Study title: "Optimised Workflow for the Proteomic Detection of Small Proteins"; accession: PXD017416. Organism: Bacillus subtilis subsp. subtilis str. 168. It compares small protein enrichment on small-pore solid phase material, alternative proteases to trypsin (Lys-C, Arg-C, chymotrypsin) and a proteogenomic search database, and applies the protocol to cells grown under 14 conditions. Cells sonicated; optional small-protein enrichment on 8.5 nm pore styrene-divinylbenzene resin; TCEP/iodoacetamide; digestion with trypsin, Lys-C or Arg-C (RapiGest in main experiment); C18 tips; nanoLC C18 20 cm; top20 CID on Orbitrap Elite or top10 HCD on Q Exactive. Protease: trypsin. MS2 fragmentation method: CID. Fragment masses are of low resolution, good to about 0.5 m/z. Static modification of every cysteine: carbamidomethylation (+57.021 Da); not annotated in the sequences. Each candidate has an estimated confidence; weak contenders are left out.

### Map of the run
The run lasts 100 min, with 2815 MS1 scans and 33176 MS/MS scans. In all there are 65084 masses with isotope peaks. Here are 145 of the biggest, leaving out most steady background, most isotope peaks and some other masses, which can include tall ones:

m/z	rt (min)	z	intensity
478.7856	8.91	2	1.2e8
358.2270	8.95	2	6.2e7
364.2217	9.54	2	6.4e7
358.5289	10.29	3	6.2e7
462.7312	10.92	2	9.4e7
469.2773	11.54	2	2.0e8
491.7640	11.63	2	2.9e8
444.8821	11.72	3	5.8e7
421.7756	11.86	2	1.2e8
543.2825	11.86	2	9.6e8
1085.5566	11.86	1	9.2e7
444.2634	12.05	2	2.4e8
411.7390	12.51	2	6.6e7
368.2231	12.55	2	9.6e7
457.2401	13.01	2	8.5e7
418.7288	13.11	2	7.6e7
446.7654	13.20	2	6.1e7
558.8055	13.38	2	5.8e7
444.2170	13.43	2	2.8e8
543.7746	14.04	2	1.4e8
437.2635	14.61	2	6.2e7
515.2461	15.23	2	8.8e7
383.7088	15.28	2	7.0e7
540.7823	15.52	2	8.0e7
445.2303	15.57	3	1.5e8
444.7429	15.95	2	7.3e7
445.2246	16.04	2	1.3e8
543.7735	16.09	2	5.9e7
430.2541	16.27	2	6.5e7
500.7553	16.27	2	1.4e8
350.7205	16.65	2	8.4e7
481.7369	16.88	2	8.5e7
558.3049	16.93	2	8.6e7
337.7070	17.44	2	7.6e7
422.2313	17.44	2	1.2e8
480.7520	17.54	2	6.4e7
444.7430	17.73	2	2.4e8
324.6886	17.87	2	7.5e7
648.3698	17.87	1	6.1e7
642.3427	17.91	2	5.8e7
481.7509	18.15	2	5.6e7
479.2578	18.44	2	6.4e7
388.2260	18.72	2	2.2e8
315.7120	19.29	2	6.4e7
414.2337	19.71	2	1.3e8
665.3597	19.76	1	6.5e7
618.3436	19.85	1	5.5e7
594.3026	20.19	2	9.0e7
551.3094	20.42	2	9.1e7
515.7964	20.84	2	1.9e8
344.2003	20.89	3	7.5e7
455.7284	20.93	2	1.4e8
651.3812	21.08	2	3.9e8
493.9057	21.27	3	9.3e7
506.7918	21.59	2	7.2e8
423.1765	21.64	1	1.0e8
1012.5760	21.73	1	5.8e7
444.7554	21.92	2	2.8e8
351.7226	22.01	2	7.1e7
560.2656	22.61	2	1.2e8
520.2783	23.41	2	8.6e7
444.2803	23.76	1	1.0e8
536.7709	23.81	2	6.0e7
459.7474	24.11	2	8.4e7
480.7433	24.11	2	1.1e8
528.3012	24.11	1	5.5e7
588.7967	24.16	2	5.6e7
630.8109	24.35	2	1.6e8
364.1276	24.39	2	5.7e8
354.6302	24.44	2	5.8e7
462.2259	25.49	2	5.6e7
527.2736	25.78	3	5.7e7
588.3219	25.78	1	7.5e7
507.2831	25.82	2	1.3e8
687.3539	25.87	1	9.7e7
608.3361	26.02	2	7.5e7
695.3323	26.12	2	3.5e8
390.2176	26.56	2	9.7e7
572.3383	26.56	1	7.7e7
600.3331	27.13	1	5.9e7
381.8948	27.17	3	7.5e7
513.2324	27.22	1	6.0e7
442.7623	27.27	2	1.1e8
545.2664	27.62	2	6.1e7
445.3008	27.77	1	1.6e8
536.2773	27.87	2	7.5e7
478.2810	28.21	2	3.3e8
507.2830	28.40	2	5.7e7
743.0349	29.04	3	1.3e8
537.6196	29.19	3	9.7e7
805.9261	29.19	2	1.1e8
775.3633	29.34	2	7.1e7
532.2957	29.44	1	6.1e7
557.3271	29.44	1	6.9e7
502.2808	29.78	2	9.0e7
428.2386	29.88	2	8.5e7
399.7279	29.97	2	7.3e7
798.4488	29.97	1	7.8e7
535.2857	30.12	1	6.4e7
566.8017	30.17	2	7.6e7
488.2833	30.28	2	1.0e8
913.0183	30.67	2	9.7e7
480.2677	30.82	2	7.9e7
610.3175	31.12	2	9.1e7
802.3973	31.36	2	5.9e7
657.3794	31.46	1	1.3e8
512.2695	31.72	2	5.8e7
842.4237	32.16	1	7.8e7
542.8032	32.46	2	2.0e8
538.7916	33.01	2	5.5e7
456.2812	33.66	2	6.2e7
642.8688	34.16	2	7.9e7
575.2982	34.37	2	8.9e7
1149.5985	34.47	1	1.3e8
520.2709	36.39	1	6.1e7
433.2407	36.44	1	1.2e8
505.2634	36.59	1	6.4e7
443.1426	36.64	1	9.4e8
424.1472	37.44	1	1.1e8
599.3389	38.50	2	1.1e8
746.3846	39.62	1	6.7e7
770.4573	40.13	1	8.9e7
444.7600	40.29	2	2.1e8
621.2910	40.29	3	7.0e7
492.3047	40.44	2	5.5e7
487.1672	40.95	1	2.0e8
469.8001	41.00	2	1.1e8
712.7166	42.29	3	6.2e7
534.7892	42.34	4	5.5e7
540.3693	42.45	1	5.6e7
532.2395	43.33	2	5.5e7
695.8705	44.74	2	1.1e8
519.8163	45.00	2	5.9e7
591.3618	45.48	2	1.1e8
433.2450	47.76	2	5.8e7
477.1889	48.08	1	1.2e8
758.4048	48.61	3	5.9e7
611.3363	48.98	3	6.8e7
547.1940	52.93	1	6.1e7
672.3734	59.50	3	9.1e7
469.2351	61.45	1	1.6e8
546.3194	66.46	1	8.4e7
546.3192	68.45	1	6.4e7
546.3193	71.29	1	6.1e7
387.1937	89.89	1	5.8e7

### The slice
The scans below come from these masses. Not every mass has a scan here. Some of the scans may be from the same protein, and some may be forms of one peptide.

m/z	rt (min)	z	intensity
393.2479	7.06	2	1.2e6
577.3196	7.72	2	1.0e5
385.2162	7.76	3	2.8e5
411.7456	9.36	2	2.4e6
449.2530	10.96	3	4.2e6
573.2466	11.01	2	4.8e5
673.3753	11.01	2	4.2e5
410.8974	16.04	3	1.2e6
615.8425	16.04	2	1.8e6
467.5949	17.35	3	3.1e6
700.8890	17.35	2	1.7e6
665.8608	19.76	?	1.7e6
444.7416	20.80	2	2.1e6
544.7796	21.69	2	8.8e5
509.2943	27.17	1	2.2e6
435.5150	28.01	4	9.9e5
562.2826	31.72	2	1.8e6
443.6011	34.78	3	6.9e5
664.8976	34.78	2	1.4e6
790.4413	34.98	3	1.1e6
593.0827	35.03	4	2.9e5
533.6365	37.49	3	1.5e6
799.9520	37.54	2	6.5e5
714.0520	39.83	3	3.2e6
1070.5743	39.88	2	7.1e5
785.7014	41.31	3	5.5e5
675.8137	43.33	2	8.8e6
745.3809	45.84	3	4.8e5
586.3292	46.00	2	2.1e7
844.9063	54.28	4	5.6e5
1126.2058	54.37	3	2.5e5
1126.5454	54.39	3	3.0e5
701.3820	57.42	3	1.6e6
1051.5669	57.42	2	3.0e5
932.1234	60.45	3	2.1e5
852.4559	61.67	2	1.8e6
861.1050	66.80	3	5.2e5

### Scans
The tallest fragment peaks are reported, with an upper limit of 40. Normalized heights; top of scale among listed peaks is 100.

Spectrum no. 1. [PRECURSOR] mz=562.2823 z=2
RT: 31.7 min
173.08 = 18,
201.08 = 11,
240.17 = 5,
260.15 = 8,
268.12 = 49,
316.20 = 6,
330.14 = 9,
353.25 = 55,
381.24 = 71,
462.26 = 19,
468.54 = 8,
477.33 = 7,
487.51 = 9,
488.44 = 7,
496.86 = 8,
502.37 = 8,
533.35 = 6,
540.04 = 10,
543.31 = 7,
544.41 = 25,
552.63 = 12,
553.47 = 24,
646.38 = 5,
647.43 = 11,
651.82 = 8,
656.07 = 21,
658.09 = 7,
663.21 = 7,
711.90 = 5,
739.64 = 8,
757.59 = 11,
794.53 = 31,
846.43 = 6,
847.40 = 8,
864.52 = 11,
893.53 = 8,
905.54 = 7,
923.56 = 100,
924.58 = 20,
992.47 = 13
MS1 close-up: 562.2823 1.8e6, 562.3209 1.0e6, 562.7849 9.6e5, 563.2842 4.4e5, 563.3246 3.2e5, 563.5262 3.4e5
Likeliest peptide: SIEFNDGTKL [99%]
Ion assignments:
y2	260.15
y5	533.35
y6	647.43
y7	794.53
y8	923.56
y8^2	462.26
b2	201.08
b3	330.14
b4	477.33
b8	864.52
b9	992.47
b9^2	496.86
y8-18	905.54
b8-18	846.43
b8-17	847.40
a2	173.08
p-18^2	553.47
y8+i	924.58

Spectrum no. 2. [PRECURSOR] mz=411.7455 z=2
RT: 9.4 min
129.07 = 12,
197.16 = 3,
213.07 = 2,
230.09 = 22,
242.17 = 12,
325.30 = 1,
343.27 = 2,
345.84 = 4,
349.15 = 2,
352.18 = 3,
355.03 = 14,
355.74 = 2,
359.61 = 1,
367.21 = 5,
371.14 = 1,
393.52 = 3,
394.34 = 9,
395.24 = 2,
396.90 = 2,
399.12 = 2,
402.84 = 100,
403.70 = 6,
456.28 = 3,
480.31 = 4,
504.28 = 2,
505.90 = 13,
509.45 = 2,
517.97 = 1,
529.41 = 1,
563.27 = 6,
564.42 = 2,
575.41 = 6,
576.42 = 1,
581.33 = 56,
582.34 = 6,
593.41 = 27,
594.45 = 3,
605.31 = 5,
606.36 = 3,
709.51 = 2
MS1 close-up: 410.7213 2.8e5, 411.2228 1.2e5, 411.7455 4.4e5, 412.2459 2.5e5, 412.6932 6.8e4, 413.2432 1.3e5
Likeliest peptide: LKTLHPN [99%]
Ion assignments:
y2	230.09
y3	367.21
y4	480.31
y5	581.33
y6	709.51
b2	242.17
b3	343.27
b4	456.28
b5	593.41
y5-18	563.27
b5-18	575.41
p-18^2	402.84
y5-18+i	564.42
y5+i	582.34
b5+i	594.45

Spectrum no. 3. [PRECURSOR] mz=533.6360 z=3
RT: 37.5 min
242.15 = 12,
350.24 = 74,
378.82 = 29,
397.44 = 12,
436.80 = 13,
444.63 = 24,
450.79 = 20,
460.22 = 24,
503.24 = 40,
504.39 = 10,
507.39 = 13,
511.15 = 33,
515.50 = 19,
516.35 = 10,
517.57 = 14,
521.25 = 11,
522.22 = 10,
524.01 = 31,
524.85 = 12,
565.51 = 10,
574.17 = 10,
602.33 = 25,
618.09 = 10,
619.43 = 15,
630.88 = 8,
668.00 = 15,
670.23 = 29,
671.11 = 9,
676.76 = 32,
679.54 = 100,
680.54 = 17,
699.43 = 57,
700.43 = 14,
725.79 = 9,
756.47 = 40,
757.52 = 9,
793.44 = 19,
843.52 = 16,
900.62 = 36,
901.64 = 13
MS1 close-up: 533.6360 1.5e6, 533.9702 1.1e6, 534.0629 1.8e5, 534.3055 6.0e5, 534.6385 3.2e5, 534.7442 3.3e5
Likeliest peptide: IKPILDYGPVIENK [90%]
Ion assignments:
y4	503.24
y5	602.33
y6	699.43
y6^2	350.24
y7	756.47
y7^2	378.82
y8^2	460.22
y11^2	630.88
y12^2	679.54
b2	242.15
b7	843.52
b8	900.62
b8^2	450.79
b5 or y10-18^2	565.51
y4+i	504.39
y6+i	700.43
y7+i	757.52
b8+i	901.64

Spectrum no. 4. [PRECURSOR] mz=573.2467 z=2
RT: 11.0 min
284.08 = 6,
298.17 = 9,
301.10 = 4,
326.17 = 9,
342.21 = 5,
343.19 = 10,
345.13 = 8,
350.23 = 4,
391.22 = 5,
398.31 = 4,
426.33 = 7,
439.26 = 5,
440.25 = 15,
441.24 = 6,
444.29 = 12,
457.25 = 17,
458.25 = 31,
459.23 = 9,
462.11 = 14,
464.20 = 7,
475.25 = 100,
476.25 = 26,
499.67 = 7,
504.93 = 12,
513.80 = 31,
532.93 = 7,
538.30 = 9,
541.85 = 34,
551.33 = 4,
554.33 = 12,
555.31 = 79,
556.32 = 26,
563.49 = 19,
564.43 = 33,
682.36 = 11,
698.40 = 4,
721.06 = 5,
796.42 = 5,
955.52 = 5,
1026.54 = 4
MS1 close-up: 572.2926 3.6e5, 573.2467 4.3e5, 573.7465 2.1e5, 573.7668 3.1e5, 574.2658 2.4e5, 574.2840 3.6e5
Likeliest peptide: YGENPHQEAT [98%]
Ion assignments:
y6	682.36
y7	796.42
b3	350.23
b4	464.20
b6	698.40
b8	955.52
b9	1026.54
b9^2	513.80
p-18^2	564.43

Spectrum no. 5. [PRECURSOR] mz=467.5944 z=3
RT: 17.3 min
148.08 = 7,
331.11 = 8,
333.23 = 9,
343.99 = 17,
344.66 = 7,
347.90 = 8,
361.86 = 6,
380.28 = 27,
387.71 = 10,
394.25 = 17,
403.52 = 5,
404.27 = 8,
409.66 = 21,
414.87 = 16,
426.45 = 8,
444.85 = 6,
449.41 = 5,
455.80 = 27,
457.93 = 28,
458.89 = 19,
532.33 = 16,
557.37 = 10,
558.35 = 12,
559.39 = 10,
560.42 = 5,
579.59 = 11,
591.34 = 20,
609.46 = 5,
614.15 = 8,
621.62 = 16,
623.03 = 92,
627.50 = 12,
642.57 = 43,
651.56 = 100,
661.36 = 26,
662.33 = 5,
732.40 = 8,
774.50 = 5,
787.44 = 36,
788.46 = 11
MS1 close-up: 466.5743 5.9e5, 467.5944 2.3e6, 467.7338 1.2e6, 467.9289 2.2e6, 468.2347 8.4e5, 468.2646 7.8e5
Likeliest peptide: VGSAKIAIEQAGEK [99%]
Ion assignments:
y3	333.23
y4	404.27
y5	532.33
y6	661.36
y6^2	331.11
y7	774.50
y7^2	387.71
y11^2	579.59
y12^2	623.03
y13^2	651.56
b7	627.50
y13-18^2	642.57
b7-18	609.46
b8-18^2	361.86
b9-18^2 or b5-17	426.45
y6+i	662.33

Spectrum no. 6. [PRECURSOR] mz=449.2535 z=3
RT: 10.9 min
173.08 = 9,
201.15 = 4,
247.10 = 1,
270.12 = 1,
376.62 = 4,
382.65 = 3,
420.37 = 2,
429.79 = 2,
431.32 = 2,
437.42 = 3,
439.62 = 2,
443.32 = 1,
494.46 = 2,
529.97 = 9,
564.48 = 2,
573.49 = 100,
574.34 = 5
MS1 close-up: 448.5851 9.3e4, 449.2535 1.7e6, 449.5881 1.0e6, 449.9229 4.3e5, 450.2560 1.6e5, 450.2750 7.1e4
Likeliest peptide: SLSAEEQKVAKR [90%]
Ion assignments:
y8^2	494.46
y9^2	529.97
y10^2	573.49
y10^3	382.65
y11^3	420.37
b2	201.15
b8^2	437.42
y10-18^2	564.48
a2	173.08

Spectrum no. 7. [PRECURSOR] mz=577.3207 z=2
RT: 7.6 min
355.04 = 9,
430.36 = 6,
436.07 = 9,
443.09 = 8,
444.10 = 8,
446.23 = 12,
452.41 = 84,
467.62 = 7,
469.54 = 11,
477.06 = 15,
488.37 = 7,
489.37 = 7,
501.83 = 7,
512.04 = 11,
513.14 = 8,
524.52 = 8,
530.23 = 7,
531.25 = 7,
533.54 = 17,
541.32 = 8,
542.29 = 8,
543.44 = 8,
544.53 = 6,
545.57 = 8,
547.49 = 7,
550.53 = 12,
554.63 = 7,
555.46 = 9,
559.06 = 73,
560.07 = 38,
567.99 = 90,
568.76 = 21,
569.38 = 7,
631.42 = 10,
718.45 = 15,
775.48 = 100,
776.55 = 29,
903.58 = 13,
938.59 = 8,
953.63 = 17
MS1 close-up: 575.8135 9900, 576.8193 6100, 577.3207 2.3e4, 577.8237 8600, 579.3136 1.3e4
Likeliest peptide: SYKGSGKLTGR [99%]
Ion assignments:
y4	446.23
y6	631.42
y7	718.45
y8	775.48
y9	903.58
y9^2	452.41
p-18^2	567.99
y8+i	776.55

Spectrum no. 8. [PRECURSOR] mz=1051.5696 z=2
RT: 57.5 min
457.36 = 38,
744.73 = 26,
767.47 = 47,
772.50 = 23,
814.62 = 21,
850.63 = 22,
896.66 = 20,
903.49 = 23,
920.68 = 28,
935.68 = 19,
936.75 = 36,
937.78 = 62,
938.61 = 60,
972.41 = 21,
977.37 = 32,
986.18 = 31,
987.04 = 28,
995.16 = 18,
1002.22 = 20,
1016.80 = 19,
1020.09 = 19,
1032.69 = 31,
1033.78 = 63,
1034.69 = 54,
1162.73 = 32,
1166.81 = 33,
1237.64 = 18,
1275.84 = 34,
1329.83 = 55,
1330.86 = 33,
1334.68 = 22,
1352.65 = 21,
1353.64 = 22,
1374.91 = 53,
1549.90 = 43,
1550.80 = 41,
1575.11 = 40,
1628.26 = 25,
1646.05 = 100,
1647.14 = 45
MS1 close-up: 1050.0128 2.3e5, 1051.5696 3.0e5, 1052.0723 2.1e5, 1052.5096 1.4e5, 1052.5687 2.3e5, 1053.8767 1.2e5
Likeliest peptide: ELRENNFMKIVSLAPEVI [99%]
Ion assignments:
y4	457.36
y14	1575.11
b7	903.49
b9	1162.73
b10	1275.84
b11	1374.91
b14	1646.05
b16^2	936.75
b17^2	986.18
b14-18^2	814.62
b14+i	1647.14

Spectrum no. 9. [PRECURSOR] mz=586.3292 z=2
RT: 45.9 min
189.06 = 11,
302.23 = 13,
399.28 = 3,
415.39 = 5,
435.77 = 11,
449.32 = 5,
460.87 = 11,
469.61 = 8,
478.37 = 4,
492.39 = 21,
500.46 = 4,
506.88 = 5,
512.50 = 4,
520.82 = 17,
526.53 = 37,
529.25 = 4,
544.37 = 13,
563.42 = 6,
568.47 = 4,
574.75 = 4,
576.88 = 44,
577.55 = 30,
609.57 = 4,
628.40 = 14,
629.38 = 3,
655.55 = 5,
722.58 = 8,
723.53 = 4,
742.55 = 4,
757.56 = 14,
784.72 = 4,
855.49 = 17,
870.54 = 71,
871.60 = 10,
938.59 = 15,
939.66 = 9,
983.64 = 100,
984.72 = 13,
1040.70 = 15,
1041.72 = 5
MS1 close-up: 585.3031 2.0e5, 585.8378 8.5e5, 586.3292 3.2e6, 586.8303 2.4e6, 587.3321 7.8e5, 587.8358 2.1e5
Likeliest peptide: unidentified

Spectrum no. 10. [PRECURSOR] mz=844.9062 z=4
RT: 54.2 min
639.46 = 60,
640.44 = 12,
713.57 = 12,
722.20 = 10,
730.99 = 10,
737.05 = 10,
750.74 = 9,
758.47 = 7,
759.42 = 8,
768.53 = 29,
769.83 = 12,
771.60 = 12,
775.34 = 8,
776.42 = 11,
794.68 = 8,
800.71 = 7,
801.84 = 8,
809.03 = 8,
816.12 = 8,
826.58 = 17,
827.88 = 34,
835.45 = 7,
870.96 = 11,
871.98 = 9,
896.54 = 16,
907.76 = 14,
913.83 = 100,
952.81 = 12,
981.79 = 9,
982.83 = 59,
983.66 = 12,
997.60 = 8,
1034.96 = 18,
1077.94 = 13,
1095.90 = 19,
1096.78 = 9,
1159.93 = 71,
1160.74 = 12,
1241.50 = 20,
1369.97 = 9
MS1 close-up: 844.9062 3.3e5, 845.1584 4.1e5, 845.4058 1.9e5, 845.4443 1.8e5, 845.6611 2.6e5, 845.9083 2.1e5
Likeliest peptide: SDSNLTNPIKAFFHDEFPEQYQEPPGLQK [90%]
Ion assignments:
y6	639.46
y7	768.53
y8	896.54
y19^3	769.83
b17^2	982.83
b19^2	1095.90
b19^3	730.99
b20^2	1159.93
b21^2	1241.50
b21^3	827.88
b23^2	1369.97
b23^3	913.83
b15-18^2	835.45
y6+i	640.44

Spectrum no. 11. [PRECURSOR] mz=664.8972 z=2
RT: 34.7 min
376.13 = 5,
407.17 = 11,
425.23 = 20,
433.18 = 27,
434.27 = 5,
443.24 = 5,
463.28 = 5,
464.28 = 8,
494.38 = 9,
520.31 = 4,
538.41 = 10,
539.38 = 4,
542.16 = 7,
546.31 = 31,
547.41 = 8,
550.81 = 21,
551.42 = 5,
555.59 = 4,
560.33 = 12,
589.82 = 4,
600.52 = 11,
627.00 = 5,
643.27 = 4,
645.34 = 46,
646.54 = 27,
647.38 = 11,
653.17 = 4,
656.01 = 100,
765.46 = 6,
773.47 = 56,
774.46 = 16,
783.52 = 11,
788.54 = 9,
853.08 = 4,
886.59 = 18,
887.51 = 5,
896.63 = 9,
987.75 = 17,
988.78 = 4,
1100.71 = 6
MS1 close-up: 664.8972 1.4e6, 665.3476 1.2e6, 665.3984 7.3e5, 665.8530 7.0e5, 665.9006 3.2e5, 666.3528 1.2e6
Likeliest peptide: EVLTIKVLGGSGR [99%]
Ion assignments:
y4	376.13
y5	433.18
y6	546.31
y7	645.34
y8	773.47
y9	886.59
y10	987.75
y10^2	494.38
y11	1100.71
y11^2	550.81
y12^2	600.52
b4	443.24
b7	783.52
b8	896.63
b4-18	425.23
b5-18	538.41
b7-18	765.46
p-18^2	656.01
y5+i	434.27
b5-18+i	539.38
y6+i	547.41
y8+i	774.46
y9+i	887.51
y10+i	988.78

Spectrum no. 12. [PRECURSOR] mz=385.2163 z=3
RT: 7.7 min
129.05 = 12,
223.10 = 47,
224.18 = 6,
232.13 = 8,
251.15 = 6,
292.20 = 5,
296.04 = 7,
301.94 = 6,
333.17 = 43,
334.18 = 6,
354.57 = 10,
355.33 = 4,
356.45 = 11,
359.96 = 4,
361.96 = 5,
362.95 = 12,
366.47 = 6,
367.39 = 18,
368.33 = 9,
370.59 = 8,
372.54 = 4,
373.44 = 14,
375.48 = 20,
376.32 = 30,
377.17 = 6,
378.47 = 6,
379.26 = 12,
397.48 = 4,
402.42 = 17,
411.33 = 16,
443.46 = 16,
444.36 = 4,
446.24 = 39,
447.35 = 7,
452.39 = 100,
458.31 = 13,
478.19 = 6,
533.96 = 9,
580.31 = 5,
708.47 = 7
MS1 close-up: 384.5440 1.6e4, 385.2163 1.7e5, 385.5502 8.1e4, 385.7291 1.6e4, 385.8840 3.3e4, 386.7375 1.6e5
Likeliest peptide: SYKGSGKLTGR [99%]
Ion assignments:
y2	232.13
y3	333.17
y4	446.24
y7^2	359.96
y9^2	452.39
y10^2	533.96
y10^3	356.45
b2	251.15
b6	580.31
b7	708.47
b7^2	354.57
b8^2	411.33
y9-18^2	443.46
b8-18^2	402.42
a2	223.10
y4+i	447.35

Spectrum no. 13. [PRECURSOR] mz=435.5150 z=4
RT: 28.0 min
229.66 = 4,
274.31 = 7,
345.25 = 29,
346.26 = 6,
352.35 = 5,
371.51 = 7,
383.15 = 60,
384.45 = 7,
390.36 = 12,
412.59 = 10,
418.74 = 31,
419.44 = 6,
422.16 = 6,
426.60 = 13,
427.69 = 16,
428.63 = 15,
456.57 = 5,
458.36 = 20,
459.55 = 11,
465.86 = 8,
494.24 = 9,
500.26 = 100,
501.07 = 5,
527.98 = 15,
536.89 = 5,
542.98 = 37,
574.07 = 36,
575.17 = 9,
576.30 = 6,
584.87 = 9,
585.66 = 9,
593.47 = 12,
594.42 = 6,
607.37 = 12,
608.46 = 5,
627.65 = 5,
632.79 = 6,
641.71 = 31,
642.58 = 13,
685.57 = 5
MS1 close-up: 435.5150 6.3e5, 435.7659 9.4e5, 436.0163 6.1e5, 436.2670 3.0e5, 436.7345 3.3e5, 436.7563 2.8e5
Likeliest peptide: LKTLHPNIHGGLLAVR [99%]
Ion assignments:
y2	274.31
y3	345.25
y4	458.36
y7	685.57
y11^2	574.07
y11^3	383.15
y14^3	500.26
y15^3	542.98
b4	456.57
b5	593.47
b9^2	527.98
b11^2	584.87
b11^3	390.36
b12^2	641.71
b5+i	594.42

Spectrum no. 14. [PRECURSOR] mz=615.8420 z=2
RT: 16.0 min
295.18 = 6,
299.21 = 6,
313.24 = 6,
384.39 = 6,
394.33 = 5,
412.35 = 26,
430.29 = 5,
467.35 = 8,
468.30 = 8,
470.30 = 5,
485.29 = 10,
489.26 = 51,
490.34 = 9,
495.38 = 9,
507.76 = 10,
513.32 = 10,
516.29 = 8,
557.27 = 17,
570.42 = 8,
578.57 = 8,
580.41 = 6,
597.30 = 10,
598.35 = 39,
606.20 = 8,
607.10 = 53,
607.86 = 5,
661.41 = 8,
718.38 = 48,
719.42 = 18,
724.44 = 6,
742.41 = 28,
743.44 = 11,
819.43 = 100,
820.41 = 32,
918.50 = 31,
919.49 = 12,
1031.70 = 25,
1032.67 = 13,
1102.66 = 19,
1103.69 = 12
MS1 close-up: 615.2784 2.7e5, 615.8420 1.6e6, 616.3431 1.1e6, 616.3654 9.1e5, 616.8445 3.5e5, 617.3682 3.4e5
Likeliest peptide: KALVTGGDSGIGR [99%]
Ion assignments:
y5	489.26
y7	661.41
y8	718.38
y9	819.43
y10	918.50
y11	1031.70
y11^2	516.29
y12	1102.66
b3	313.24
b4	412.35
b5	513.32
b6	570.42
b8	742.41
b3-18	295.18
b4-18	394.33
b5-18	495.38
b8-18	724.44
a5	485.29
p-18^2	607.10
y5+i	490.34
y8+i	719.42
b8+i	743.44
y9+i	820.41
y10+i	919.49
y11+i	1032.67
y12+i	1103.69

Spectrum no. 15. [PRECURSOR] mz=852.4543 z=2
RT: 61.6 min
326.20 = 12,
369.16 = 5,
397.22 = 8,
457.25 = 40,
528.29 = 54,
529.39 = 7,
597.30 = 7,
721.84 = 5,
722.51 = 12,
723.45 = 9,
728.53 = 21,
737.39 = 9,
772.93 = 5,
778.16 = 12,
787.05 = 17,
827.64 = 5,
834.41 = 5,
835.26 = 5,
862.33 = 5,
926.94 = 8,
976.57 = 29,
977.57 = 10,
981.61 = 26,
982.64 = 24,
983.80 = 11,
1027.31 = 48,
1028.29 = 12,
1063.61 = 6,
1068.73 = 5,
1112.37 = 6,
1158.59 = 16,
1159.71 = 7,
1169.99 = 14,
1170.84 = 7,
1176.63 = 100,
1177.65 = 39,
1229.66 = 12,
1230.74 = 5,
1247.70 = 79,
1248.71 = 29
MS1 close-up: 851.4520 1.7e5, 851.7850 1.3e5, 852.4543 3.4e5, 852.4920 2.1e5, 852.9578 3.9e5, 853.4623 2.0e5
Compared with scan 8, the neutral mass is about 398.23 Da lighter. Recurring here: that scan's y4. Shifted by that mass, divided by the ion's charge: scan 8's b11 to 976.57 (b8 here), b14 to 1247.70 (b11 here), b16^2 to 737.39 (b13^2 here), b17^2 to 787.05 (b14^2 here).
Likeliest peptide: ENNFMKIVSLAPEVI [99%]
Ion assignments:
y4	457.25
y5	528.29
y7	728.53
y8	827.64
y10	1068.73
b8	976.57
b9	1063.61
b10	1176.63
b11	1247.70
b13^2	737.39
b14^2	787.05
b10-18	1158.59
b11-18	1229.66
y5+i	529.39
b8+i	977.57
b10+i	1177.65
b11+i	1248.71

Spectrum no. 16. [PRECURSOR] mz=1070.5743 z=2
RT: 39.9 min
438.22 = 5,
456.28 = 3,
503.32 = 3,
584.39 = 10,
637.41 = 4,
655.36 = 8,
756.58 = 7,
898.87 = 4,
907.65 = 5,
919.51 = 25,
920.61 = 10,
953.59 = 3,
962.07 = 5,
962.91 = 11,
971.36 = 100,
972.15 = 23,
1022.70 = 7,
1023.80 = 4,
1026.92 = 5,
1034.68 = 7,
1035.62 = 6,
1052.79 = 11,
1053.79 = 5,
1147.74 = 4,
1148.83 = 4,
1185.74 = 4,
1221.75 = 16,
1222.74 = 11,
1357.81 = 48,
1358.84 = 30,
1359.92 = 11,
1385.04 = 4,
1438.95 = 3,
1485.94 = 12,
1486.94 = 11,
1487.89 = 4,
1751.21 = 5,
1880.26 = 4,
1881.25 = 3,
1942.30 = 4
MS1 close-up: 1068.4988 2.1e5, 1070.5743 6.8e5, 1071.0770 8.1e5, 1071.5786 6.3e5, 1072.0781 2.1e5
Against scan 3, this peptide measures about 541.25 Da heavier. Shared peaks include scan 3's y4 and y7. Shifted by that mass: scan 3's b7 to 1385.04 (b13 here).
Likeliest peptide: AQPGSTIKPILDYGPVIENK [99%]
Ion assignments:
y4	503.32
y7	756.58
y8	919.51
y9	1034.68
y10	1147.74
y12	1357.81
y13	1485.94
y18^2	971.36
b7	655.36
b12	1221.75
b13	1385.04
b17	1751.21
b18	1880.26
y5-18	584.39
y18-18^2	962.07
b7-18	637.41
y8+i	920.61
b12+i	1222.74
y12+i	1358.84
y13+i	1486.94
b18+i	1881.25

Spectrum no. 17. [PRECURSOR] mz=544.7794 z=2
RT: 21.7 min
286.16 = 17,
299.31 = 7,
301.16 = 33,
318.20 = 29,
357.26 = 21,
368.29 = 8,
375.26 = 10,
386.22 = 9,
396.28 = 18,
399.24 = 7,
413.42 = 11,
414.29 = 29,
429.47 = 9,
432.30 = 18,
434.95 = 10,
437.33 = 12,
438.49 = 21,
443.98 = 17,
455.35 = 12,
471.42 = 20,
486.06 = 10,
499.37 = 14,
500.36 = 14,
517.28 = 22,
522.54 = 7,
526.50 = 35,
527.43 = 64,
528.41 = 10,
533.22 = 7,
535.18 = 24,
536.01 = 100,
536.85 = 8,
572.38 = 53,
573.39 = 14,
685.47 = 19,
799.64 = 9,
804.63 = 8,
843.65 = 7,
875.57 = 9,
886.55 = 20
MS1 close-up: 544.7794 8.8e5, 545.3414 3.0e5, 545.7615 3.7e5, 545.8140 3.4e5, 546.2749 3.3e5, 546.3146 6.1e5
Likeliest peptide: SDSNLTNPIK [99%]
Ion assignments:
y3	357.26
y4	471.42
y5	572.38
y6	685.47
y7	799.64
y8	886.55
y8^2	443.98
b5	517.28
b4-18	386.22
p-18^2	536.01
y5+i	573.39

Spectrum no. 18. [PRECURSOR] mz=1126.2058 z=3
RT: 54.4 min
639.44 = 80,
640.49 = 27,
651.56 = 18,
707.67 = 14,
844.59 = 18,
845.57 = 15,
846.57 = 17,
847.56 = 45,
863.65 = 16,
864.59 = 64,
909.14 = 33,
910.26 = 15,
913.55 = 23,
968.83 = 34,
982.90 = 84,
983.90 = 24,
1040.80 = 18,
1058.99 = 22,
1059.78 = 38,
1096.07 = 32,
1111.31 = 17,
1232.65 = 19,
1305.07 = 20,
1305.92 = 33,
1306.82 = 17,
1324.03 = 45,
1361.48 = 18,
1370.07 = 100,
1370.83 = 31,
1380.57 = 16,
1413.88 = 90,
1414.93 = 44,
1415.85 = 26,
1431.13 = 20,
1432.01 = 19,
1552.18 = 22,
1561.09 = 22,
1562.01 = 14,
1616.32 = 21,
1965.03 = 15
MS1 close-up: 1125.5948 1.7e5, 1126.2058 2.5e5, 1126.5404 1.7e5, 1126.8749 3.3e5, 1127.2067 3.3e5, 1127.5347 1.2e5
Same neutral mass as scan 10, in a different charge state and at about the same time. The peaks in common include that scan's b17^2, b23^2, b23^3 and y6.
Likeliest peptide: SDSNLTNPIKAFFHDEFPEQYQEPPGLQK [90%]
Ion assignments:
y6	639.44
y9	1059.78
y12	1413.88
y12^2	707.67
y13	1561.09
y23^2	1380.57
y24^2	1431.13
y27^3	1058.99
b15^2	844.59
b16^2	909.14
b17^2	982.90
b22^2	1305.07
b23^2	1370.07
b23^3	913.55
b27^2	1552.18
y6+i	640.49
y12+i	1414.93
y13+i	1562.01

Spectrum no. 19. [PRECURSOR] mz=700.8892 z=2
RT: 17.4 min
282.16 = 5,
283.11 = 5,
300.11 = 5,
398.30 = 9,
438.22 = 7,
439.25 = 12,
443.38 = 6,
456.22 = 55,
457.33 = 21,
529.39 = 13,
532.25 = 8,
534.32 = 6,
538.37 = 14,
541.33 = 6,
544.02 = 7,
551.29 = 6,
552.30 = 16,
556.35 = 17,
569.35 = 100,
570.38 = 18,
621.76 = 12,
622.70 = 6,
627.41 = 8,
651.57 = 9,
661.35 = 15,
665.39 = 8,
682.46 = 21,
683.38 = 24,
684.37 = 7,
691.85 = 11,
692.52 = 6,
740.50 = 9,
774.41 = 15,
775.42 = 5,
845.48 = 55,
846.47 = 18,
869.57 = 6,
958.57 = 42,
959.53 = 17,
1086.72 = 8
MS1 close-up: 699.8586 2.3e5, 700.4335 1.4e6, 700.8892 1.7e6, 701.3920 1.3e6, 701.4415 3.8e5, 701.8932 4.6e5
The same neutral mass as scan 5, at another charge and at about the same time. Shared peaks include scan 5's b7, y5, y6, y7 and y13^2.
Likeliest peptide: VGSAKIAIEQAGEK [99%]
Ion assignments:
y5	532.25
y6	661.35
y7	774.41
y8	845.48
y9	958.57
y10	1086.72
y10^2	544.02
y13^2	651.57
b5	443.38
b6	556.35
b7	627.41
b8	740.50
b9	869.57
b6-18	538.37
p-18^2	691.85
y7+i	775.42
y8+i	846.47
y9+i	959.53

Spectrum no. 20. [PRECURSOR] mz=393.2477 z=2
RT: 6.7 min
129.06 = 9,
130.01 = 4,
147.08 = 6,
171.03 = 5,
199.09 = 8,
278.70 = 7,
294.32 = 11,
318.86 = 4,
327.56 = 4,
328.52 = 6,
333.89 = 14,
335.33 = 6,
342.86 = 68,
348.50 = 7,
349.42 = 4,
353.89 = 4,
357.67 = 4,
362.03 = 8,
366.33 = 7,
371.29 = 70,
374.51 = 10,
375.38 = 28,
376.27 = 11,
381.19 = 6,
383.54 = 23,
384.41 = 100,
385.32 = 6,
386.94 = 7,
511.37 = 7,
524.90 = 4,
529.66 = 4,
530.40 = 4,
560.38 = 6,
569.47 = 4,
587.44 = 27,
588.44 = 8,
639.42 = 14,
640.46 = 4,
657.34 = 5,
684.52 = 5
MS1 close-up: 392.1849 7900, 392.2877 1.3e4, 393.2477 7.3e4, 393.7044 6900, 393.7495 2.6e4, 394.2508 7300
Likeliest peptide: TPGGVVKK [99%]
Ion assignments:
y1	147.08
y3	374.51
y5	530.40
y6	587.44
y6^2	294.32
y7	684.52
y7^2	342.86
b2	199.09
b6	511.37
b7	639.42
y1-18	129.06
p-18^2	384.41
y6+i	588.44
b7+i	640.46

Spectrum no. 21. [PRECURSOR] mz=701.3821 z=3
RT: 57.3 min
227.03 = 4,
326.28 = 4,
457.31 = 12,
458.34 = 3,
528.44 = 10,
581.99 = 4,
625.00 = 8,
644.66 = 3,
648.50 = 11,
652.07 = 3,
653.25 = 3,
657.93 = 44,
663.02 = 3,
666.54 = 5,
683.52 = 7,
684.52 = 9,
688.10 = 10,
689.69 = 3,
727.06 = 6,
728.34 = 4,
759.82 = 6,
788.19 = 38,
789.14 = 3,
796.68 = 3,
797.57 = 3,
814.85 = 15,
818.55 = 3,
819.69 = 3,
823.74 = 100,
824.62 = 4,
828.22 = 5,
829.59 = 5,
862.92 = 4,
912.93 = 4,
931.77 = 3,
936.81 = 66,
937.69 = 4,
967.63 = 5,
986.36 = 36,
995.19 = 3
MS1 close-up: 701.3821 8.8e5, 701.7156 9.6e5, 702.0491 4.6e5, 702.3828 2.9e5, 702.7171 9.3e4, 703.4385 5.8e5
The same neutral mass as scan 8, in a different charge state and at about the same time. Recurring here: that scan's b16^2, b17^2 and y4.
Likeliest peptide: ELRENNFMKIVSLAPEVI [90%]
Ion assignments:
y4	457.31
b11^2	688.10
b14^2	823.74
b16^2	936.81
b16^3	625.00
b17^2	986.36
b17^3	657.93
y5 or b4	528.44
y14^2 or b13^2	788.19
b14-18^2 or b14-17^2	814.85
y4+i	458.34

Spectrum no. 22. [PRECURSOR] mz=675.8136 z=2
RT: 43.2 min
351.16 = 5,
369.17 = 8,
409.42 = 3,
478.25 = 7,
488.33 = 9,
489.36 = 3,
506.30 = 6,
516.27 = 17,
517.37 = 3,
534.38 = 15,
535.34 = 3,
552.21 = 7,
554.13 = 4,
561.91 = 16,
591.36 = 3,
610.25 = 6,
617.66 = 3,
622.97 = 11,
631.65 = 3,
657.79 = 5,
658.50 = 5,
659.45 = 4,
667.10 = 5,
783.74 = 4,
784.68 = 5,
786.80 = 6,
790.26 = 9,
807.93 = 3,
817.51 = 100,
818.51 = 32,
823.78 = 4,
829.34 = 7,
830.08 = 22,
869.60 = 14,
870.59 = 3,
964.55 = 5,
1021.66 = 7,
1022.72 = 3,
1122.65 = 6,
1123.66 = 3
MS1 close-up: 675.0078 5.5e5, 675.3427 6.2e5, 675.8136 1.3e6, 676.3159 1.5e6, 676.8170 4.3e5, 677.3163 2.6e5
Likeliest peptide: EVTGFPEIMDGR [90%]
Ion assignments:
y4	478.25
y5	591.36
y7	817.51
y7^2	409.42
y8	964.55
y9	1021.66
y10	1122.65
y10^2	561.91
b5	534.38
b4-18	369.17
b5-18	516.27
a5	506.30
p-18^2	667.10
b5+i	535.34
y7+i	818.51
y9+i	1022.72
y10+i	1123.66

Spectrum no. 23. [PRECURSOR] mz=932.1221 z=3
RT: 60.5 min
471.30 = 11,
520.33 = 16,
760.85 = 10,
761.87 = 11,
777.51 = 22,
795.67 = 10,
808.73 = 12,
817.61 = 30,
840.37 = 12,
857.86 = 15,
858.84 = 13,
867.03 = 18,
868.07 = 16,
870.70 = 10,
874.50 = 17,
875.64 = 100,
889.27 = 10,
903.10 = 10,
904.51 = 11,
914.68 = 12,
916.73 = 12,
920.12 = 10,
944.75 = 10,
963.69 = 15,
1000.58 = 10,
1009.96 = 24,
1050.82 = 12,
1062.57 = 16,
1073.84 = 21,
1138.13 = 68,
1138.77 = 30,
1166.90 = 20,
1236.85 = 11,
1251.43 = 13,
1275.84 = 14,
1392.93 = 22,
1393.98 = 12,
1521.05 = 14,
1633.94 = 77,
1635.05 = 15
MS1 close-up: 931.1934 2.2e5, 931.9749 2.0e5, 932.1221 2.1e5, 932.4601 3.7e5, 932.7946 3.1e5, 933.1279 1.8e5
Likeliest peptide: HTAAYDALIADYLTNVVGEKEPEQF [90%]
Ion assignments:
y4	520.33
y6	777.51
y8	963.69
y9	1062.57
y11	1275.84
y16^2	920.12
b14^2	760.85
b15	1633.94
b15^2	817.61
b16^2	867.03
b17^2	916.73
b19^2	1009.96
b20^2	1073.84
b21^2	1138.13
b23^2	1251.43
y15-18^2	875.64
b15-18^2	808.73
b19-18^2	1000.58
b15+i	1635.05

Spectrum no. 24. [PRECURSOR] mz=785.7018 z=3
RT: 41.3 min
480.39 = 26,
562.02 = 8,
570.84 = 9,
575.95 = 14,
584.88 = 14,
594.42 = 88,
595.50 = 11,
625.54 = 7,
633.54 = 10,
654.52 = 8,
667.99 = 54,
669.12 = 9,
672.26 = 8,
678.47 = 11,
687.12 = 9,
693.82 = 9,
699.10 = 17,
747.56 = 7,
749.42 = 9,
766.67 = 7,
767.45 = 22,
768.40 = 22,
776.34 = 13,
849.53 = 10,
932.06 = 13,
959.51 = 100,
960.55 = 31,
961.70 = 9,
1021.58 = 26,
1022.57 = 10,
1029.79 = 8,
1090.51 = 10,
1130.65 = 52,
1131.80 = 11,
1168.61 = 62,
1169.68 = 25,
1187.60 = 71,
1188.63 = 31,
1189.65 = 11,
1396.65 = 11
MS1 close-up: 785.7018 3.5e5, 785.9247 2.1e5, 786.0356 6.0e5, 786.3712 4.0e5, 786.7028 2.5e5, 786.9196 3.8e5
Likeliest peptide: AKGSALGSDAYFPMPDTVEEAAK [90%]
Ion assignments:
y9	959.51
y9^2	480.39
y10	1090.51
y11	1187.60
y11^2	594.42
y12^2	667.99
y13^2	749.42
b8	672.26
b11	1021.58
b12	1168.61
b12^2	584.88
b13^2	633.54
b14	1396.65
b14^2	699.10
b8-18	654.52
b12-18^2	575.95
y9+i	960.55
b11+i	1022.57
b12+i	1169.68
y11+i	1188.63

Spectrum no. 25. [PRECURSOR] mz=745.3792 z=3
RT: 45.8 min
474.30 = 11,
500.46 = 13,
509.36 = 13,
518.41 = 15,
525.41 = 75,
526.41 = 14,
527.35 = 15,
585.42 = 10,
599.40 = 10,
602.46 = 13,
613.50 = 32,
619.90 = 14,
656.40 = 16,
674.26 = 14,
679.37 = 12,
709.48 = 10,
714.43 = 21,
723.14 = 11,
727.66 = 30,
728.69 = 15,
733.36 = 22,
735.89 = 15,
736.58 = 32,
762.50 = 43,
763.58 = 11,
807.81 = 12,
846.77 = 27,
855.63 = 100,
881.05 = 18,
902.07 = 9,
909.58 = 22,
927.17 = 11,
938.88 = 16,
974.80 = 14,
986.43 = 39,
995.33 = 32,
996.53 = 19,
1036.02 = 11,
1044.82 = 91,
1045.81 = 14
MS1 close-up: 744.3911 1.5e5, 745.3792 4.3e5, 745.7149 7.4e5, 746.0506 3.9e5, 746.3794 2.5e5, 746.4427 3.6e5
Likeliest peptide: KAVLIPGDLSDESFCQDLVK [99%]
Ion assignments:
y4	474.30
y5	602.46
y6	762.50
y7	909.58
y15^2	855.63
b5	525.41
b7	679.37
b12^2	619.90
b16^2	881.05
b17^2	938.88
b18^2	995.33
b19^2	1044.82
y5-17	585.42
b5+i	526.41
y6+i	763.58

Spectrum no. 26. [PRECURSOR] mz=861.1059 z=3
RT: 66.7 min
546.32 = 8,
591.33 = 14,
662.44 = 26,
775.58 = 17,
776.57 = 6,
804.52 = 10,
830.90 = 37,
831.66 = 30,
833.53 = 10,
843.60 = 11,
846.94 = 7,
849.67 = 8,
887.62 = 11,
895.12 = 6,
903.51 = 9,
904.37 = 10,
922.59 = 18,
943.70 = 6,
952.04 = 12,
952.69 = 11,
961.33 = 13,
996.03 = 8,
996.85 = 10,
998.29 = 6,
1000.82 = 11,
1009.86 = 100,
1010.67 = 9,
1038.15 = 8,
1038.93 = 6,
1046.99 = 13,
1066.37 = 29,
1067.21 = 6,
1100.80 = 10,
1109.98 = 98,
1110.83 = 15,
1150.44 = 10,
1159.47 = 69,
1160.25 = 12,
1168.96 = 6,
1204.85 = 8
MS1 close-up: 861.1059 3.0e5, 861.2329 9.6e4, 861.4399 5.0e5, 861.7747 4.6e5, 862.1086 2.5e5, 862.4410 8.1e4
Likeliest peptide: TYVSIDEIPDVVKEAFIATEDAR [99%]
Ion assignments:
y5	591.33
y6	662.44
y7	775.58
y8	922.59
y16^2	887.62
y18^2	1009.86
y19^2	1066.37
y20^2	1109.98
y21^2	1159.47
b16^2	904.37
b18^2	996.03
b19^2	1046.99
b21^2	1168.96
y20-18^2	1100.80
y21-18^2	1150.44
b5-18	546.32
b8-18	903.51
b16-18^2	895.12
y15^2 or b15^2	830.90
y7+i	776.57

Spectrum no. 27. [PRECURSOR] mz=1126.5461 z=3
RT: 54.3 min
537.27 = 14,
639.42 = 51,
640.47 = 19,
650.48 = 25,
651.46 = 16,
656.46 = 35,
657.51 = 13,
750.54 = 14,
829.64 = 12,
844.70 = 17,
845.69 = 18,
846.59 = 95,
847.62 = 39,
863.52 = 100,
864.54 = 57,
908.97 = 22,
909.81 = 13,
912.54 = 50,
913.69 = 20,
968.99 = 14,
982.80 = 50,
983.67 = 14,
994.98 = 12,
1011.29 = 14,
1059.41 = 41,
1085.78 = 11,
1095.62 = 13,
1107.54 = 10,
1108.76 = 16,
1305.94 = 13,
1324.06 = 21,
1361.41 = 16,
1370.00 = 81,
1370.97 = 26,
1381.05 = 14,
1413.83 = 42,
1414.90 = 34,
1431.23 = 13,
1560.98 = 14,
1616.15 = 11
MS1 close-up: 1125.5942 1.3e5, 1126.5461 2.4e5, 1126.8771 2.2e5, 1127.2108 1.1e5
Likeliest peptide: SDSNLTNPIKAFFHDEFPEQ[+0.9840]YQEPPGLQK [35%]; alternatively SDSNLTN[+0.9840]PIKAFFHDEFPEQYQEPPGLQK [25%]; alternatively SDSNLTNPIKAFFHDEFPEQYQEPPGLQK picked at isotope +1 [5%]; alternatively anything else [35%]
Ion assignments, taking the likeliest candidate:
y6	639.42
y14^2	845.69
y22^2	1324.06
y23^2	1381.05
y24^2	1431.23
b8	829.64
b15^2	844.70
b16^2	908.97
b17^2	982.80
b19^2	1095.62
b22^2	1305.94
b23^2	1370.00
b28^2	1616.15
y7-18	750.54
b23-18^2	1361.41
y9 or y27^3	1059.41
y6+i	640.47

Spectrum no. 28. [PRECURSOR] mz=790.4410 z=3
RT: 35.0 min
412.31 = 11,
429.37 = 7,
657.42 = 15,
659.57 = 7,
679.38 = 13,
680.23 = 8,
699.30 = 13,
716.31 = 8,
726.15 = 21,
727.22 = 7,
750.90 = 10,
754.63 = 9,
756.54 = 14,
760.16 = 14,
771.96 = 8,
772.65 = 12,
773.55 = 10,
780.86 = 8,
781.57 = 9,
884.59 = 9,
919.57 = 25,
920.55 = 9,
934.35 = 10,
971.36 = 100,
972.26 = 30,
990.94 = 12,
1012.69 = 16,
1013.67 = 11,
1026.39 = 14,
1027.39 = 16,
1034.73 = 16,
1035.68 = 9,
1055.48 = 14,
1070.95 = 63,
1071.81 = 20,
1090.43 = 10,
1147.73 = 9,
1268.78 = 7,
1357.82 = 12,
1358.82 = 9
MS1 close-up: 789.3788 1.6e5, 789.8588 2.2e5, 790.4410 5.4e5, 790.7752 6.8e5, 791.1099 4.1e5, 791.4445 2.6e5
Relative to scan 16, this peptide measures about 229.17 Da heavier. Shared peaks include that scan's y7, y8, y9, y10, y12 and y18^2.
Likeliest peptide: TKAQPGSTIKPILDYGPVIENK [99%]
Ion assignments:
y7	756.54
y8	919.57
y9	1034.73
y10	1147.73
y12	1357.82
y12^2	679.38
y18^2	971.36
y20^2	1070.95
b4	429.37
b10	1012.69
b14^2	726.15
b18^2	934.35
b19^2	990.94
b20^2	1055.48
y19-18^2	1026.39
b4-17	412.31
b13-18^2	659.57
b9 or b17^2	884.59
y8+i	920.55
b10+i	1013.67
y9+i	1035.68
y12+i	1358.82

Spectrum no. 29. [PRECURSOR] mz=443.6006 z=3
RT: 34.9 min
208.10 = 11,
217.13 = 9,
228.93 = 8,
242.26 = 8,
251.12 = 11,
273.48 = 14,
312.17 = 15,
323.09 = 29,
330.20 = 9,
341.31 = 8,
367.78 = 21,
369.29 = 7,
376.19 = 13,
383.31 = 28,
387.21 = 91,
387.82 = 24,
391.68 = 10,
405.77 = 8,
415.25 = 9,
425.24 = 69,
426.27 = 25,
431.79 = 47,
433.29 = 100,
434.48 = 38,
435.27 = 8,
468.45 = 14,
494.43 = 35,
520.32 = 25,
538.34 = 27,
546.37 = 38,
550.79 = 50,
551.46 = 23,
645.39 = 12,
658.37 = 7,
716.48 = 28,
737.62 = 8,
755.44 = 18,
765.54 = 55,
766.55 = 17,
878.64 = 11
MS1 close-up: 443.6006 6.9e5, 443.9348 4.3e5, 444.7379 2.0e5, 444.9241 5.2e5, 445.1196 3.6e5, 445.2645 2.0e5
Same neutral mass as scan 11, in a different charge state and at about the same time. The peaks in common include scan 11's y4, y5, y6, y7, y10^2 and y11^2.
Likeliest peptide: EVLTIKVLGGSGR [99%]
Ion assignments:
y4	376.19
y5	433.29
y5^2	217.13
y6	546.37
y7	645.39
y7^2	323.09
y8^2	387.21
y10^2	494.43
y10^3	330.20
y11^2	550.79
y11^3	367.78
b4-18	425.24
b5-18	538.34
b7-18^2	383.31
b8-18	878.64
b9-18^2	468.45
y5-18 or a4	415.25
b4-18+i	426.27
y5+i	434.48

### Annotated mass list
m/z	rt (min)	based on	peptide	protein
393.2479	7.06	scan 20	TPGGVVKK	rplN
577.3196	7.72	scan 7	SYKGSGKLTGR	yhxD
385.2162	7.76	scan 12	SYKGSGKLTGR	yhxD
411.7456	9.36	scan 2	LKTLHPN	purH
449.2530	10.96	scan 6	SLSAEEQKVAKR	ponA
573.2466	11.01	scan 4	YGENPHQEAT	purH
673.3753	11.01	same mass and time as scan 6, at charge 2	SLSAEEQKVAKR	ponA
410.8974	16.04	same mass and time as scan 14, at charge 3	KALVTGGDSGIGR	yhxD
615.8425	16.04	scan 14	KALVTGGDSGIGR	yhxD
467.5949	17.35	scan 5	VGSAKIAIEQAGEK	purH
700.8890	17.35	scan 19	VGSAKIAIEQAGEK	purH
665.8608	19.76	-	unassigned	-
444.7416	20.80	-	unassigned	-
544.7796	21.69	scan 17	SDSNLTNPIK	yhxD
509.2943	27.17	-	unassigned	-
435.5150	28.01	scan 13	LKTLHPNIHGGLLAVR	purH
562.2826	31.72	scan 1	SIEFNDGTKL	ponA
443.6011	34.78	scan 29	EVLTIKVLGGSGR	rplN
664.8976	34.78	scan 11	EVLTIKVLGGSGR	rplN
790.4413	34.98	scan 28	TKAQPGSTIKPILDYGPVIENK	ponA
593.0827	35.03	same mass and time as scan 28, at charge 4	TKAQPGSTIKPILDYGPVIENK	ponA
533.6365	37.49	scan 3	IKPILDYGPVIENK	ponA
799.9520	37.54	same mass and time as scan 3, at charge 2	IKPILDYGPVIENK	ponA
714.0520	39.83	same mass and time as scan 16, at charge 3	AQPGSTIKPILDYGPVIENK	ponA
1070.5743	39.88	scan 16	AQPGSTIKPILDYGPVIENK	ponA
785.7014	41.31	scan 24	AKGSALGSDAYFPMPDTVEEAAK	purH
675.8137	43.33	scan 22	EVTGFPEIMDGR	purH
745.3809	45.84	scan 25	KAVLIPGDLSDESFCQDLVK	yhxD
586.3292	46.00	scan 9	unassigned	-
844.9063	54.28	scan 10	SDSNLTNPIKAFFHDEFPEQYQEPPGLQK	yhxD
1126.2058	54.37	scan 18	SDSNLTNPIKAFFHDEFPEQYQEPPGLQK	yhxD
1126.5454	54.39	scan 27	SDSNLTNPIKAFFHDEFPEQ[+0.9840]YQEPPGLQK (only a guess)	yhxD, if the peptide is right
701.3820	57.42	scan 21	ELRENNFMKIVSLAPEVI	rplN
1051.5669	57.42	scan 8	ELRENNFMKIVSLAPEVI	rplN
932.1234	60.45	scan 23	HTAAYDALIADYLTNVVGEKEPEQF	purH
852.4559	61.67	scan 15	ENNFMKIVSLAPEVI	rplN
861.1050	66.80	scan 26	TYVSIDEIPDVVKEAFIATEDAR	ponA

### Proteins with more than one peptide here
- Scans 1, 3, 6, 16, 26 and 28: 6 peptides of Penicillin-binding protein 1A/1B (ponA, P39793). These scans cover residues 96-118, 384-405, 520-529 and 623-634 of its 914 residues.
- Scans 2, 4, 5, 13, 19, 22, 23 and 24: 7 peptides of Bifunctional purine biosynthesis protein PurH (purH, P12048). These scans cover residues 52-79, 179-203, 215-224 and 437-473 of its 512 residues.
- Scans 7, 10, 12, 14, 17, 18 and 25: 5 peptides of Uncharacterized oxidoreductase YhxD (yhxD, P40398). These scans cover residues 2-30, 42-65 and 103-122 of its 299 residues. Scan 27 may belong here too.
- Scans 8, 11, 15, 20, 21 and 29: 4 peptides of Large ribosomal subunit protein uL14 (rplN, P12875). These scans cover residues 18-30, 47-54 and 105-122 of its 122 residues.